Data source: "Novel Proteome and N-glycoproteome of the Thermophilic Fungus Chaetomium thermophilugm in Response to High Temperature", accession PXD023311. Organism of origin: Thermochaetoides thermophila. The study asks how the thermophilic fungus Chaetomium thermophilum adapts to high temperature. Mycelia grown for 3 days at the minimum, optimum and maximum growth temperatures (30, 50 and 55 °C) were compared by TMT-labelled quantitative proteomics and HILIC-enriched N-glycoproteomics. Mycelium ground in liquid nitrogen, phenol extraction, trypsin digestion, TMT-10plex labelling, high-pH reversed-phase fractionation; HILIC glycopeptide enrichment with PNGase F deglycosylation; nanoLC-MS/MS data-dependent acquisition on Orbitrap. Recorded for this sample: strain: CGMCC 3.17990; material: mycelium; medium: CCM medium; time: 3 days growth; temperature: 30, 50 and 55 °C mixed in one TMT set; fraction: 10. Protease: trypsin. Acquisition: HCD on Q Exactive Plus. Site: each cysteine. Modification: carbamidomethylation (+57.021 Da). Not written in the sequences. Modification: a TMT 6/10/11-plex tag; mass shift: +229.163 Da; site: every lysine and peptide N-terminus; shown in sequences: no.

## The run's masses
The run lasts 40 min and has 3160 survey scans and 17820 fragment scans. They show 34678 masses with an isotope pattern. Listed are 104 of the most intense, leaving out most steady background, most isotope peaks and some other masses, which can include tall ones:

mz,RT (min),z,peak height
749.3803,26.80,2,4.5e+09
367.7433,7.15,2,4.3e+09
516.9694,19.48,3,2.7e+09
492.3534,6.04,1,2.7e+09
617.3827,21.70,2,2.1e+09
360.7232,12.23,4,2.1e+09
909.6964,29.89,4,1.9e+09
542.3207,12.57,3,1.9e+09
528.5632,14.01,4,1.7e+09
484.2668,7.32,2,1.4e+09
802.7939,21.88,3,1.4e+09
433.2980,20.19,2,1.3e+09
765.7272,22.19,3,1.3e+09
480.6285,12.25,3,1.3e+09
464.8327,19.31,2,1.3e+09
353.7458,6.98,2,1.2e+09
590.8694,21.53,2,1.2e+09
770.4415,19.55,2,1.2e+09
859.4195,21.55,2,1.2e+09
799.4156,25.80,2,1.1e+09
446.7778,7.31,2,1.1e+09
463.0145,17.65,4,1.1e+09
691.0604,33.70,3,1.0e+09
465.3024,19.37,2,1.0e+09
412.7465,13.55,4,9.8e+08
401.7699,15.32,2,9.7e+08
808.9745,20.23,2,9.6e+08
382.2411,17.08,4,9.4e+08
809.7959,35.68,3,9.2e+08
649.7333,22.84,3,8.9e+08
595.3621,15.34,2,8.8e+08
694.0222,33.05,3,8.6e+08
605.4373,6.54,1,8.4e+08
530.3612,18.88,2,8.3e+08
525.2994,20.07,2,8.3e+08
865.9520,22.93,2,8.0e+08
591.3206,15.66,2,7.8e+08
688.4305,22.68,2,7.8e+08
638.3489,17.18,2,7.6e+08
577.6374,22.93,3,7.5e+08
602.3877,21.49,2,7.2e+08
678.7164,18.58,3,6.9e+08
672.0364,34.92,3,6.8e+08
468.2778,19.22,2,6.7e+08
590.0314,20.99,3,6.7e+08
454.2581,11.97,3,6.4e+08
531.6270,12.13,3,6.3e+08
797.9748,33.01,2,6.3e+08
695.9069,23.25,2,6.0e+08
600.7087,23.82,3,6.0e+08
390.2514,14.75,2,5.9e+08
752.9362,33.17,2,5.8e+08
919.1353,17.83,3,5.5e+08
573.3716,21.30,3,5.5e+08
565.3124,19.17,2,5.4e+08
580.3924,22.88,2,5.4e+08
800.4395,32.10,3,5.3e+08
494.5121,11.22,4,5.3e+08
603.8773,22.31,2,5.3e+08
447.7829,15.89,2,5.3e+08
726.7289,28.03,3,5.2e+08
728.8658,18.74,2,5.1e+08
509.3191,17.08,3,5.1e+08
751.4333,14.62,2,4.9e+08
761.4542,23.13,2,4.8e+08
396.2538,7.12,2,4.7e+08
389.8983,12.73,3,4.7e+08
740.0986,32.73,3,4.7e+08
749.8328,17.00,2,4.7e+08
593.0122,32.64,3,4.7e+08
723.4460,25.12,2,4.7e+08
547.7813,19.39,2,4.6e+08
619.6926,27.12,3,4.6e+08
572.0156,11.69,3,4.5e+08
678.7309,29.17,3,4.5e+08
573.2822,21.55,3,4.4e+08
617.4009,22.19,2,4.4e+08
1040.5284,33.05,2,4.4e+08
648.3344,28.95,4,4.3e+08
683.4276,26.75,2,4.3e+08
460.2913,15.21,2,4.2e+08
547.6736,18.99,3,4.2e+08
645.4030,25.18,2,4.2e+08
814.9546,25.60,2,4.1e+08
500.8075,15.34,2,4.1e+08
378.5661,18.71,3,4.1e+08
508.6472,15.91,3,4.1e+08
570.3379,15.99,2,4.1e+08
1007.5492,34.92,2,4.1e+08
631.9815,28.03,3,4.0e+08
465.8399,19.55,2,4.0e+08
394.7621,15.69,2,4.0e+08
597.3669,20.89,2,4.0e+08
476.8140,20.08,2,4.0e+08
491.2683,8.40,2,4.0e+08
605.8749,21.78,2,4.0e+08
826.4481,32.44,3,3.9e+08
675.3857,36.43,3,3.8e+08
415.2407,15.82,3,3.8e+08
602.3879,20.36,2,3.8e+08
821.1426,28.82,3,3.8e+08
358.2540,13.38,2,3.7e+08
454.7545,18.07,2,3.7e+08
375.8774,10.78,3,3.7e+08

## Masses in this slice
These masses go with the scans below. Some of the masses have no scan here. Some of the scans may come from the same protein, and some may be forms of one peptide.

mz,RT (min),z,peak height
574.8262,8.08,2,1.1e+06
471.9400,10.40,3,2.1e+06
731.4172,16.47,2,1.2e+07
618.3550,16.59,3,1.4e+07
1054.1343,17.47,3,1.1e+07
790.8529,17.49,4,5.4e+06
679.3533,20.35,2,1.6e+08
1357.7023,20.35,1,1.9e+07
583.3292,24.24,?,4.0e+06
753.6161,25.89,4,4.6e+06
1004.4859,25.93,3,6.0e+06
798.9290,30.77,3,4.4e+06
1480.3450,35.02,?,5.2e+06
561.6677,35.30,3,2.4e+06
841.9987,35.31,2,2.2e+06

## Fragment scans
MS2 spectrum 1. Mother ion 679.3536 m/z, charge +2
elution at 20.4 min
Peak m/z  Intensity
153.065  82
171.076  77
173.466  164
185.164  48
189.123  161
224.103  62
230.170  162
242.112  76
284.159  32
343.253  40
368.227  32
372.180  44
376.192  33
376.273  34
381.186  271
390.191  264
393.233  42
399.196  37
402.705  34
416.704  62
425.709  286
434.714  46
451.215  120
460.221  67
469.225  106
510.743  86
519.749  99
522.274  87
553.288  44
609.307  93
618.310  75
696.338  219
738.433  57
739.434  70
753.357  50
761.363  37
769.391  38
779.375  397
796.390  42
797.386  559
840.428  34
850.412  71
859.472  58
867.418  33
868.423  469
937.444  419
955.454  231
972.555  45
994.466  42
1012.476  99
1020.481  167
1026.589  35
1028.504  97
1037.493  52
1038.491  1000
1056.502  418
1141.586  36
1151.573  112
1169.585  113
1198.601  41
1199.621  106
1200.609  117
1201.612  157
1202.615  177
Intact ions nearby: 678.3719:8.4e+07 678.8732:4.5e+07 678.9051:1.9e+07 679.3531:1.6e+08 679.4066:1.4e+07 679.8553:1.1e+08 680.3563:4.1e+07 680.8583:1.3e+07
Sequences that fit:
1. YESSTASTLVA - 99%
Source protein: 40S ribosomal protein S13-like protein (CTHT_0003530, G0RZM9, Chaetomium thermophilum)
Fragment ions:
189.123: y(2)
230.170: tag ion
393.233: b(1)
522.274: b(2)
609.307: b(3)
696.338: b(4)
769.391: a(5)
779.375: b(5)-H2O
797.386: b(5)
840.428: a(6)
850.412: b(6)-H2O
868.423: b(6)
937.444: b(7)-H2O
955.454: b(7)
1028.504: a(8)
1038.491: b(8)-H2O
1056.502: b(8)
1141.586: a(9)
1151.573: b(9)-H2O
1169.585: b(9)

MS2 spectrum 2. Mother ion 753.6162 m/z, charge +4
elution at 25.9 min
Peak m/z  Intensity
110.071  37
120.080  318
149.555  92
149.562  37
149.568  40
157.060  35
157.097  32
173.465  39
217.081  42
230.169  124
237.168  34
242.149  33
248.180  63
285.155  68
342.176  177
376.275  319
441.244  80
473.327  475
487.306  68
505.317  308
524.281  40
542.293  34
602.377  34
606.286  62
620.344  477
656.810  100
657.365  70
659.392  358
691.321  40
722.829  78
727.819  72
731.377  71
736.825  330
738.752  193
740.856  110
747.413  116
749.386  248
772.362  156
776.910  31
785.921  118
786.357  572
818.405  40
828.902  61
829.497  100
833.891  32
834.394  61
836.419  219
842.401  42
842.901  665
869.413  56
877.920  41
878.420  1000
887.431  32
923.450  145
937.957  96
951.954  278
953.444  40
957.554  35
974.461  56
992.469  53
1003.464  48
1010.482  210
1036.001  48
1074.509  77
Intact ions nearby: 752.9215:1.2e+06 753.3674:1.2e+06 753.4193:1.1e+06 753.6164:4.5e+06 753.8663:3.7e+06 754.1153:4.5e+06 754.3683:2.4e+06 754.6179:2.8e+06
Sequences that fit:
1. ECLNEQAHTCVLAFVSSSEDEK - 99%
Source protein: protein disulfide-isomerase (CTHT_0055600, G0SC20, Chaetomium thermophilum)
Fragment ions:
110.071: imm. H
120.080: imm. F
217.081: int SE
230.169: tag ion
376.275: y(1)
487.306: y(2)-H2O
505.317: y(2)
606.286: b(8)++
620.344: y(3)
656.810: b(9)++
727.819: b(10)-H2O++
731.377: y(4)-H2O
736.825: b(10)++
749.386: y(4)
786.357: b(11)++
818.405: y(5)-H2O
833.891: b(12)-H2O++
834.394: b(12)-NH3++
836.419: y(5)
842.901: b(12)++
869.413: b(13)-H2O++
878.420: b(13)++
923.450: y(6)
951.954: b(14)++
992.469: y(7)-H2O
1003.464: b(6)
1010.482: y(7)
1036.001: b(16)-H2O++
1074.509: b(7)

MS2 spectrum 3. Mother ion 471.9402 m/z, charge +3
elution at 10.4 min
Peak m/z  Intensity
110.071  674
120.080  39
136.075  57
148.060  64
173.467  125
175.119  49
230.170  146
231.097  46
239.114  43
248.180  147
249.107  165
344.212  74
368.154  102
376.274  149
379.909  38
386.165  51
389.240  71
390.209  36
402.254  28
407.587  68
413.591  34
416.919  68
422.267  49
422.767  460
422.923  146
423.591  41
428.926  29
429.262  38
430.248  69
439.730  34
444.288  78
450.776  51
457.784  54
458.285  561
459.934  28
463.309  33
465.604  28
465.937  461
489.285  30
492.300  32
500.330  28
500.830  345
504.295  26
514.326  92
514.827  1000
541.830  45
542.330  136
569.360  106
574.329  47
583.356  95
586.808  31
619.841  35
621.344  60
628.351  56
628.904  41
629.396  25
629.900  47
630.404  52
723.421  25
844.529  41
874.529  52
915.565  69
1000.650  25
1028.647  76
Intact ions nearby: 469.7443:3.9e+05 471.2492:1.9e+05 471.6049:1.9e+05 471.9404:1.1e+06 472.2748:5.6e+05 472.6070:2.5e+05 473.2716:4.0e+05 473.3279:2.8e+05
Sequences that fit:
1. AKADALHTE - 99%
Source protein: Protein YOP1 (CTHT_0028320, G0S7J1, Chaetomium thermophilum)
Fragment ions:
110.071: imm. H
148.060: y(1)
230.170: tag ion
231.097: y(2)-H2O
239.114: int HT
249.107: y(2)
368.154: y(3)-H2O
386.165: y(3)
422.767: b(4)++
458.285: b(5)++
465.937: prec-H2O+++
514.827: b(6)++
583.356: b(7)++
844.529: b(4)
915.565: b(5)
1000.650: a(6)
1028.647: b(6)

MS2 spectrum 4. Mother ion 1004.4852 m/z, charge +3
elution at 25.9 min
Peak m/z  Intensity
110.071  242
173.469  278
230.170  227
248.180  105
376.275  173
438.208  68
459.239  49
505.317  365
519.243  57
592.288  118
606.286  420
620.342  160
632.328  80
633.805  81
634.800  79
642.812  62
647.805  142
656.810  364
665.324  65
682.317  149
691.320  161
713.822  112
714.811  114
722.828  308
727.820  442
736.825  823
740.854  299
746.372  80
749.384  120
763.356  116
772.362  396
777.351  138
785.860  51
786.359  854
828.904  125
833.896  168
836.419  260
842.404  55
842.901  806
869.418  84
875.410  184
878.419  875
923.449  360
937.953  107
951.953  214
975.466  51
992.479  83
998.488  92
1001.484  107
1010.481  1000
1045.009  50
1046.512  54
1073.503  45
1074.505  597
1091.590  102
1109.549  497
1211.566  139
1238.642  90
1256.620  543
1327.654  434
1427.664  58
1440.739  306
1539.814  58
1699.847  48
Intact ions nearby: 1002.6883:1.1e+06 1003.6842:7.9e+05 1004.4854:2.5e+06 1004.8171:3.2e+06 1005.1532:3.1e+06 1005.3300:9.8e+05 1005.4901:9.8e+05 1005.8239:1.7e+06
Same neutral mass as scan 2, at another charge and at about the same time. The peaks in common include that scan's b(14)++, y(1), y(2), y(3), y(4), y(5), y(6) and y(7).
Sequences that fit:
1. ECLNEQAHTCVLAFVSSSEDEK - 99%
Source protein: protein disulfide-isomerase (CTHT_0055600, G0SC20, Chaetomium thermophilum)
Fragment ions:
110.071: imm. H
230.170: tag ion
376.275: y(1)
438.208: int QAHT
505.317: y(2)
519.243: b(2)
606.286: b(8)++
620.342: y(3)
632.328: b(3)
647.805: b(9)-H2O++
656.810: b(9)++
727.820: b(10)-H2O++
736.825: b(10)++
746.372: b(4)
749.384: y(4)
777.351: b(11)-H2O++
786.359: b(11)++
833.896: b(12)-H2O++
836.419: y(5)
842.901: b(12)++
869.418: b(13)-H2O++
875.410: b(5)
878.419: b(13)++
923.449: y(6)
951.953: b(14)++
992.479: y(7)-H2O
998.488: prec-H2O+++
1001.484: b(15)++
1010.481: y(7)
1045.009: b(16)++
1046.512: a(7)
1074.505: b(7)
1109.549: y(8)
1211.566: b(8)
1256.620: y(9)
1327.654: y(10)
1440.739: y(11)
1539.814: y(12)
1699.847: y(13)

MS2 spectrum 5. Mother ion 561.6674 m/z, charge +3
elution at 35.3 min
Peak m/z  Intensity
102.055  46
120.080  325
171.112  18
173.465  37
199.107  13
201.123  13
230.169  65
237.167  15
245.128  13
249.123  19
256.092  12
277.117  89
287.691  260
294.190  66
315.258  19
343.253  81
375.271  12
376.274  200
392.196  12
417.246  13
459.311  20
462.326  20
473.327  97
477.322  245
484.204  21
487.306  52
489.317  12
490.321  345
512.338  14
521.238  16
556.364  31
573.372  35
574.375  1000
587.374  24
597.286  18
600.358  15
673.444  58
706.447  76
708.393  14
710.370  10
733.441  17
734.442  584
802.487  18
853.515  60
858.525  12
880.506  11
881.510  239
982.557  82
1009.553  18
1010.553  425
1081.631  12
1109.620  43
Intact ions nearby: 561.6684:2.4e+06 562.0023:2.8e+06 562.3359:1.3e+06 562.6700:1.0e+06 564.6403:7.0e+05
Sequences that fit:
1. LFPFFEVPTK - 99%
Source protein: protein disulfide-isomerase (CTHT_0055600, G0SC20, Chaetomium thermophilum)
Fragment ions:
102.055: imm. E
120.080: imm. F
171.112: int PT-CO
199.107: int PT
230.169: tag ion
245.128: int FP
249.123: int FE-CO
277.117: int FE
287.691: y(3)++
315.258: a(1)
343.253: b(1)
376.274: y(1)
392.196: int FPF
459.311: y(2)-H2O
462.326: a(2)
477.322: y(2)
490.321: b(2)
521.238: int PFFE
556.364: y(3)-H2O
574.375: y(3)
587.374: b(3)
673.444: y(4)
706.447: a(4)
734.442: b(4)
802.487: y(5)
853.515: a(5)
881.510: b(5)
982.557: a(6)
1010.553: b(6)
1081.631: a(7)
1109.620: b(7)

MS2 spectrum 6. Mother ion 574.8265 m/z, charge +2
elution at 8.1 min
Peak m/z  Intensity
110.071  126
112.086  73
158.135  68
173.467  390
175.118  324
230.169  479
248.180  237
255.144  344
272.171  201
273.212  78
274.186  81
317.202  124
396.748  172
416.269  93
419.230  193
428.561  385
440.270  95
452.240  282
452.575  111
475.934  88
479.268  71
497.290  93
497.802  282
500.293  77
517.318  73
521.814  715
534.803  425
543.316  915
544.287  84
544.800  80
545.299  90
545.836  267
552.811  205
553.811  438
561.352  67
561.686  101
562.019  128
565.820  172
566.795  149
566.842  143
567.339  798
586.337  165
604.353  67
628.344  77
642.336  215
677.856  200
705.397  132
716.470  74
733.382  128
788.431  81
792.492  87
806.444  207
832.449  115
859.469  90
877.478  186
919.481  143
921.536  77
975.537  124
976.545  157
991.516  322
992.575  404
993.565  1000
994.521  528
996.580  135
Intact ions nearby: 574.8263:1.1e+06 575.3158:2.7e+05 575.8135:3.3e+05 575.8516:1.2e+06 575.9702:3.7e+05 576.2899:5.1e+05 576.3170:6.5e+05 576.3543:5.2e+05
Sequences that fit:
1. SVTSTTAPR - 99%
Source protein: non-specific serine/threonine protein kinase (CTHT_0051200, G0SDB6, Chaetomium thermophilum)
Fragment ions:
112.086: imm. R-NH3
175.118: y(1)
230.169: tag ion
255.144: y(2)-NH3
272.171: y(2)
317.202: b(1)
416.269: b(2)
517.318: b(3)
545.299: y(5)
565.820: prec-H2O++
586.337: b(4)-H2O
604.353: b(4)
705.397: b(5)
733.382: y(7)
788.431: b(6)-H2O
806.444: b(6)
832.449: y(8)
859.469: b(7)-H2O
877.478: b(7)

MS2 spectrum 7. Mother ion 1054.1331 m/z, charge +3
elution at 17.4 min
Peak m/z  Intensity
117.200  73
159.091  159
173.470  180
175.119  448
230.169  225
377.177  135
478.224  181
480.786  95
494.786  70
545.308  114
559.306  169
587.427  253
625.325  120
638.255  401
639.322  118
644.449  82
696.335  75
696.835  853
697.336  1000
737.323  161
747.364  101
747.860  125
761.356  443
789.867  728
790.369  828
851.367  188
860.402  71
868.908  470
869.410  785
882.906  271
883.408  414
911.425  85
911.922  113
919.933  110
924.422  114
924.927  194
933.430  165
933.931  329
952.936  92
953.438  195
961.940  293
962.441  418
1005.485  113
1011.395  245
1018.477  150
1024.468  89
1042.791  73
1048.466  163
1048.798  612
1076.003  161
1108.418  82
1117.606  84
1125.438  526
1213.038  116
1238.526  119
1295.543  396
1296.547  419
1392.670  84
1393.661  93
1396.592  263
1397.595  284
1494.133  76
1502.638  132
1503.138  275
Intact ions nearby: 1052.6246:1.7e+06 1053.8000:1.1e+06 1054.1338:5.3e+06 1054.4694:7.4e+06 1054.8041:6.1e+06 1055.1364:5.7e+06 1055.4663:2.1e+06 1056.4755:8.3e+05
Sequences that fit:
1. KGPSCECDEGWTGINCNVCTSDR - 99%
Source protein: Uncharacterized protein (CTHT_0055120, G0SBX3, Chaetomium thermophilum)
Fragment ions:
159.091: imm. W
175.119: y(1)
230.169: tag ion
377.177: y(3)
478.224: y(4)
494.786: b(5)++
559.306: b(6)++
587.427: b(1)
638.255: y(5)
639.322: b(7)++
644.449: b(2)
696.835: b(8)++
697.336: b(8)++ iso1
737.323: y(6)
761.356: b(9)++
789.867: b(10)++
790.369: b(10)++ iso1
851.367: y(7)
882.906: b(11)++
883.408: b(11)++ iso1
924.422: b(12)-H2O++
924.927: b(12)-H2O++ iso1
933.430: b(12)++
933.931: b(12)++ iso1
952.936: b(13)-H2O++
953.438: b(13)-H2O++ iso1
961.940: b(13)++
962.441: b(13)++ iso1
1011.395: y(8)
1018.477: b(14)++
1048.466: prec-NH3+++
1108.418: y(9)-NH3
1117.606: b(6)
1125.438: y(9)
1238.526: y(10)
1295.543: y(11)
1296.547: y(11) iso1
1392.670: b(8)
1393.661: b(8) iso1
1396.592: y(12)
1397.595: y(12) iso1

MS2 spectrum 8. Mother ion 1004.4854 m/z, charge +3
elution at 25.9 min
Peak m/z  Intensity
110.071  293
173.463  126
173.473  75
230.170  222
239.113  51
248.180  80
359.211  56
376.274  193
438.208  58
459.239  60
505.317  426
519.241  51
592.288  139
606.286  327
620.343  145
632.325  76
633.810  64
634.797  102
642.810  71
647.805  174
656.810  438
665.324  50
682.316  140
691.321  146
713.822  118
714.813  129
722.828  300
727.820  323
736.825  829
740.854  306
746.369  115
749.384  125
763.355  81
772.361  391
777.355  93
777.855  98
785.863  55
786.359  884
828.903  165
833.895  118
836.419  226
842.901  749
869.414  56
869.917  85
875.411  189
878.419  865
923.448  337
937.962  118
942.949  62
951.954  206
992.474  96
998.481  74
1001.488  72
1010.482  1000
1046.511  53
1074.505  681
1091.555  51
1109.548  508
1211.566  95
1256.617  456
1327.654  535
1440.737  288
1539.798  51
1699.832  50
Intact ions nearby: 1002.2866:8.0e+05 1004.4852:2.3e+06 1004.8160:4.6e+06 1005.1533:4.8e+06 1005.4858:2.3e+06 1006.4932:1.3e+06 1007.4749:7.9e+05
The same precursor as scan 4 and at about the same time. Recurring here: scan 4's y(6), y(7), y(8), y(9), y(10), y(11), y(12) and y(13).
Sequences that fit:
1. ECLNEQAHTCVLAFVSSSEDEK - 99%
Source protein: protein disulfide-isomerase (CTHT_0055600, G0SC20, Chaetomium thermophilum)
Fragment ions:
110.071: imm. H
230.170: tag ion
239.113: int HT
359.211: b(1)
376.274: y(1)
438.208: int QAHT
505.317: y(2)
519.241: b(2)
606.286: b(8)++
620.343: y(3)
632.325: b(3)
647.805: b(9)-H2O++
656.810: b(9)++
727.820: b(10)-H2O++
736.825: b(10)++
746.369: b(4)
749.384: y(4)
777.355: b(11)-H2O++
777.855: b(11)-H2O++ iso1
786.359: b(11)++
833.895: b(12)-H2O++
836.419: y(5)
842.901: b(12)++
869.414: b(13)-H2O++
869.917: b(13)-H2O++ iso1
875.411: b(5)
878.419: b(13)++
923.448: y(6)
942.949: b(14)-H2O++
951.954: b(14)++
992.474: y(7)-H2O
998.481: prec-H2O+++
1001.488: b(15)++
1010.482: y(7)
1046.511: a(7)
1074.505: b(7)
1109.548: y(8)
1211.566: b(8)
1256.617: y(9)
1327.654: y(10)
1440.737: y(11)
1539.798: y(12)
1699.832: y(13)

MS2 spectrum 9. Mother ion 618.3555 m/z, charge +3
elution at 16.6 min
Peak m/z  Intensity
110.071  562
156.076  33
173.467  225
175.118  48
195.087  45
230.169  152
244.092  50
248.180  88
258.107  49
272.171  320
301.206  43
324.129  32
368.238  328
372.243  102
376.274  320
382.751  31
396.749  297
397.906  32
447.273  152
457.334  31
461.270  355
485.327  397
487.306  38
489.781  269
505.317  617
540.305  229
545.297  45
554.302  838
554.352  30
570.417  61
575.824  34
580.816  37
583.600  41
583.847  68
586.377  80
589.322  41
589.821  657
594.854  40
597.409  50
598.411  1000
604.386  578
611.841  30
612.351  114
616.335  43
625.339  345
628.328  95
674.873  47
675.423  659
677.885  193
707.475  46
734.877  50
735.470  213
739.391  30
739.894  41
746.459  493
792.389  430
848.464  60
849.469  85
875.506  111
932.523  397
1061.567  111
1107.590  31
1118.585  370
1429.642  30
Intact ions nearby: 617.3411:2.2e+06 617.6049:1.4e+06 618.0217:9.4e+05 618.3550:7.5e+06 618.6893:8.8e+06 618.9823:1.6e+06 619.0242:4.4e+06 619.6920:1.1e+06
Sequences that fit:
1. AALLHGEGEAAVEK - 99%
Source protein: non-specific serine/threonine protein kinase (CTHT_0051200, G0SDB6, Chaetomium thermophilum)
Fragment ions:
110.071: imm. H
195.087: int HG
230.169: tag ion
244.092: int GEG
258.107: int GEA
301.206: b(1)
324.129: int HGE
368.238: b(5)++
372.243: b(2)
376.274: y(1)
396.749: b(6)++
457.334: a(3)
461.270: b(7)++
485.327: b(3)
487.306: y(2)-H2O
489.781: b(8)++
505.317: y(2)
545.297: b(9)-H2O++
554.302: b(9)++
570.417: a(4)
580.816: b(10)-H2O++
586.377: y(3)-H2O
589.821: b(10)++
598.411: b(4)
604.386: y(3)
612.351: prec-H2O+++
616.335: b(11)-H2O++
625.339: b(11)++
628.328: y(10)++
674.873: b(12)++
675.423: y(4)
707.475: a(5)
735.470: b(5)
739.391: b(13)++
739.894: b(13)++ iso1
746.459: y(5)
875.506: y(6)
932.523: y(7)
1061.567: y(8)
1107.590: b(9)
1118.585: y(9)

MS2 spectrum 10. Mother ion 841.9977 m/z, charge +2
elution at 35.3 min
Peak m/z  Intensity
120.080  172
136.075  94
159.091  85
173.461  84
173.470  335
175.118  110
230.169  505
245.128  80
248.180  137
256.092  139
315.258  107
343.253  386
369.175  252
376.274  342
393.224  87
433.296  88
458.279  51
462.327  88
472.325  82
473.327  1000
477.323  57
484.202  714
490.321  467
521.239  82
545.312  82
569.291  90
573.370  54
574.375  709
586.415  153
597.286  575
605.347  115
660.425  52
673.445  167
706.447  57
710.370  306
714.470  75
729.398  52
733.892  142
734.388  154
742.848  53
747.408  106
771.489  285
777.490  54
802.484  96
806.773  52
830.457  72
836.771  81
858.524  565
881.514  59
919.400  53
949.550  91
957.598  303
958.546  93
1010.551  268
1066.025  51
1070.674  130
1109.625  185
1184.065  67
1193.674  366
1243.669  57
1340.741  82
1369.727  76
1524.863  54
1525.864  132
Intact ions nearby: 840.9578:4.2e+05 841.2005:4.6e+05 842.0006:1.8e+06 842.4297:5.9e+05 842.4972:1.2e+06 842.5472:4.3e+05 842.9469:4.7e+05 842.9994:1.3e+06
Same neutral mass as scan 5, in a different charge state and at about the same time. Recurring here: scan 5's b(5), b(6), b(7), y(1), y(2), y(3), y(4) and y(5).
Sequences that fit:
1. LFPFFEVPTK - 99%
Source protein: protein disulfide-isomerase (CTHT_0055600, G0SC20, Chaetomium thermophilum)
Fragment ions:
120.080: imm. F
230.169: tag ion
315.258: a(1)
343.253: b(1)
376.274: y(1)
462.327: a(2)
477.323: y(2)
490.321: b(2)
521.239: int PFFE
574.375: y(3)
673.445: y(4)
802.484: y(5)
881.514: b(5)
949.550: y(6)
1010.551: b(6)
1109.625: b(7)
1193.674: y(8)
1340.741: y(9)

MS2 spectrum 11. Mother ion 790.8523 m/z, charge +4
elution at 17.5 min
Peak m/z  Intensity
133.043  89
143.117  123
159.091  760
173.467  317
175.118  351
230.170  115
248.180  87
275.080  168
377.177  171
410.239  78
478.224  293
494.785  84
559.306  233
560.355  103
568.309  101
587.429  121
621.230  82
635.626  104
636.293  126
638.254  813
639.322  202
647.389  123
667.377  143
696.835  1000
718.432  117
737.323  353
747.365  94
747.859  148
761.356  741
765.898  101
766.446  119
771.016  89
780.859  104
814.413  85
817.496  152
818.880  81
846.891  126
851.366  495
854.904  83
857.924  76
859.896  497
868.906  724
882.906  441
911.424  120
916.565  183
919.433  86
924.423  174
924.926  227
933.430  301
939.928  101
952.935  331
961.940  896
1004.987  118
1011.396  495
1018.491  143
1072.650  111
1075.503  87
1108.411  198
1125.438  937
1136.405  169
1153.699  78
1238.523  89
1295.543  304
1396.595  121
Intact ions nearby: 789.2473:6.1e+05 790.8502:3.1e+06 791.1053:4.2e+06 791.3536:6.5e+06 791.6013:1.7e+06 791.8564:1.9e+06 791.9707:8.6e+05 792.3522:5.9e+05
The same neutral mass as scan 7, at another charge and at about the same time. Recurring here: scan 7's y(5), y(6), y(7), y(8), y(9), y(10), y(11) and y(12).
Sequences that fit:
1. KGPSCECDEGWTGINCNVCTSDR - 99%
Source protein: Uncharacterized protein (CTHT_0055120, G0SBX3, Chaetomium thermophilum)
Fragment ions:
133.043: imm. C(cam)
159.091: imm. W
175.118: y(1)
230.170: tag ion
275.080: int NC
377.177: y(3)
478.224: y(4)
494.785: b(5)++
559.306: b(6)++
587.429: b(1)
621.230: y(5)-NH3
638.254: y(5)
639.322: b(7)++
696.835: b(8)++
737.323: y(6)
761.356: b(9)++
780.859: b(10)-H2O++
851.366: y(7)
882.906: b(11)++
924.423: b(12)-H2O++
924.926: b(12)-H2O++ iso1
933.430: b(12)++
952.935: b(13)-H2O++
961.940: b(13)++
1011.396: y(8)
1018.491: b(14)++
1075.503: b(15)++
1108.411: y(9)-NH3
1125.438: y(9)
1238.523: y(10)
1295.543: y(11)
1396.595: y(12)

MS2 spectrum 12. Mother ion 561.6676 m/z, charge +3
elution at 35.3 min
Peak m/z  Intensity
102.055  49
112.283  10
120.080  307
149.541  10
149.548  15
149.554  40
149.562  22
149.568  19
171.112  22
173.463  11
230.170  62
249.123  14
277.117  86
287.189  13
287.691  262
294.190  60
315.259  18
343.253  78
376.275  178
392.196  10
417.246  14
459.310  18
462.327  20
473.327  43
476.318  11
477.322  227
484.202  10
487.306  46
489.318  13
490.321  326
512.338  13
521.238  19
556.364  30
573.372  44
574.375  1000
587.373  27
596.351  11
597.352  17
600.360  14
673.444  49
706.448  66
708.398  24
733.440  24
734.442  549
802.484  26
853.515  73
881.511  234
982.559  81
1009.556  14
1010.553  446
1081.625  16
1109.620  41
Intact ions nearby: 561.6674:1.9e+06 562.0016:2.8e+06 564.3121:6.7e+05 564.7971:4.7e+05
Same neutral mass as scan 10, at another charge and at about the same time. Recurring here: that scan's b(5), b(6), b(7), y(1), y(2), y(3), y(4) and y(5).
Sequences that fit:
1. LFPFFEVPTK - 99%
Source protein: protein disulfide-isomerase (CTHT_0055600, G0SC20, Chaetomium thermophilum)
Fragment ions:
102.055: imm. E
120.080: imm. F
230.170: tag ion
249.123: int FE-CO
277.117: int FE
287.691: y(3)++
315.259: a(1)
343.253: b(1)
376.275: y(1)
392.196: int FPF
459.310: y(2)-H2O
462.327: a(2)
477.322: y(2)
490.321: b(2)
521.238: int PFFE
556.364: y(3)-H2O
574.375: y(3)
587.373: b(3)
673.444: y(4)
706.448: a(4)
734.442: b(4)
802.484: y(5)
853.515: a(5)
881.511: b(5)
982.559: a(6)
1010.553: b(6)
1081.625: a(7)
1109.620: b(7)

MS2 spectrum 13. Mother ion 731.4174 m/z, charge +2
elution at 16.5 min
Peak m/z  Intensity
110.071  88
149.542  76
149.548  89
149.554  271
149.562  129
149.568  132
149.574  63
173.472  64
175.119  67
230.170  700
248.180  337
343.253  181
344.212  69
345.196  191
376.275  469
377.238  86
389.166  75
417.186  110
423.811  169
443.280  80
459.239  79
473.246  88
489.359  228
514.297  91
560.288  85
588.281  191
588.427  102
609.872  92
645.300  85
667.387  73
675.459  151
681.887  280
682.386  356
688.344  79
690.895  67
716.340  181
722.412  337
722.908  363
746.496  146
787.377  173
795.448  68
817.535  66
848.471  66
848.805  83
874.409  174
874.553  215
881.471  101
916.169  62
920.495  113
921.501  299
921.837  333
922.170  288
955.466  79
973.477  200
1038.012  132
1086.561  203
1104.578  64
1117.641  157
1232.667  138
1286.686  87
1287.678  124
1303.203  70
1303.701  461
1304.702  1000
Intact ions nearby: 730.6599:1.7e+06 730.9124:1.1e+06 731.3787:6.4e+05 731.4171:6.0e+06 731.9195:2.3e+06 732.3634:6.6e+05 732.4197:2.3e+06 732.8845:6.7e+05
Sequences that fit:
1. DNEGAASVLK - 99%
Source protein: protein disulfide-isomerase (CTHT_0055600, G0SC20, Chaetomium thermophilum)
Fragment ions:
230.170: tag ion
345.196: b(1)
376.275: y(1)
459.239: b(2)
489.359: y(2)
560.288: a(3)
588.281: b(3)
588.427: y(3)
645.300: b(4)
675.459: y(4)
688.344: a(5)
716.340: b(5)
722.412: prec-H2O++
722.908: prec-NH3++
746.496: y(5)
787.377: b(6)
817.535: y(6)
874.409: b(7)
874.553: y(7)
955.466: b(8)-H2O
973.477: b(8)
1086.561: b(9)
1117.641: y(9)

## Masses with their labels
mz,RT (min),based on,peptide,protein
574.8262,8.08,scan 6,SVTSTTAPR,non-specific serine/threonine protein kinase (G0SDB6)
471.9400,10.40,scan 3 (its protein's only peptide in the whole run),AKADALHTE,Protein YOP1 (G0S7J1) (rests on one peptide)
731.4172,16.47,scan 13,DNEGAASVLK,protein disulfide-isomerase (G0SC20)
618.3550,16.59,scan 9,AALLHGEGEAAVEK,non-specific serine/threonine protein kinase (G0SDB6)
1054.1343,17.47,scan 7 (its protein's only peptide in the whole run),KGPSCECDEGWTGINCNVCTSDR,Uncharacterized protein (G0SBX3) (rests on one peptide)
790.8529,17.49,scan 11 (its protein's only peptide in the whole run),KGPSCECDEGWTGINCNVCTSDR,Uncharacterized protein (G0SBX3) (rests on one peptide)
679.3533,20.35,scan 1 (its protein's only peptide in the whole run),YESSTASTLVA,40S ribosomal protein S13-like protein (G0RZM9) (rests on one peptide)
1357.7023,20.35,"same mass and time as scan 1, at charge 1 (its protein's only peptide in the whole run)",YESSTASTLVA,40S ribosomal protein S13-like protein (G0RZM9) (rests on one peptide)
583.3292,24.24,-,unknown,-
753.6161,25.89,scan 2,ECLNEQAHTCVLAFVSSSEDEK,protein disulfide-isomerase (G0SC20)
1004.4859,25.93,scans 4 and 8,ECLNEQAHTCVLAFVSSSEDEK,protein disulfide-isomerase (G0SC20)
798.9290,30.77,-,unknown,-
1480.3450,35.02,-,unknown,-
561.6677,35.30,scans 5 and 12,LFPFFEVPTK,protein disulfide-isomerase (G0SC20)
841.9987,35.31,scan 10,LFPFFEVPTK,protein disulfide-isomerase (G0SC20)

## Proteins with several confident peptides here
- Scans 2, 4, 5, 8, 10, 12 and 13: 3 peptides of protein disulfide-isomerase (CTHT_0055600, G0SC20, Chaetomium thermophilum). These scans cover residues 318-339 and 361-380 of its 497 residues.
- Scans 6 and 9: 2 peptides of non-specific serine/threonine protein kinase (CTHT_0051200, G0SDB6, Chaetomium thermophilum). These scans cover residues 291-304 and 849-857 of its 1124 residues.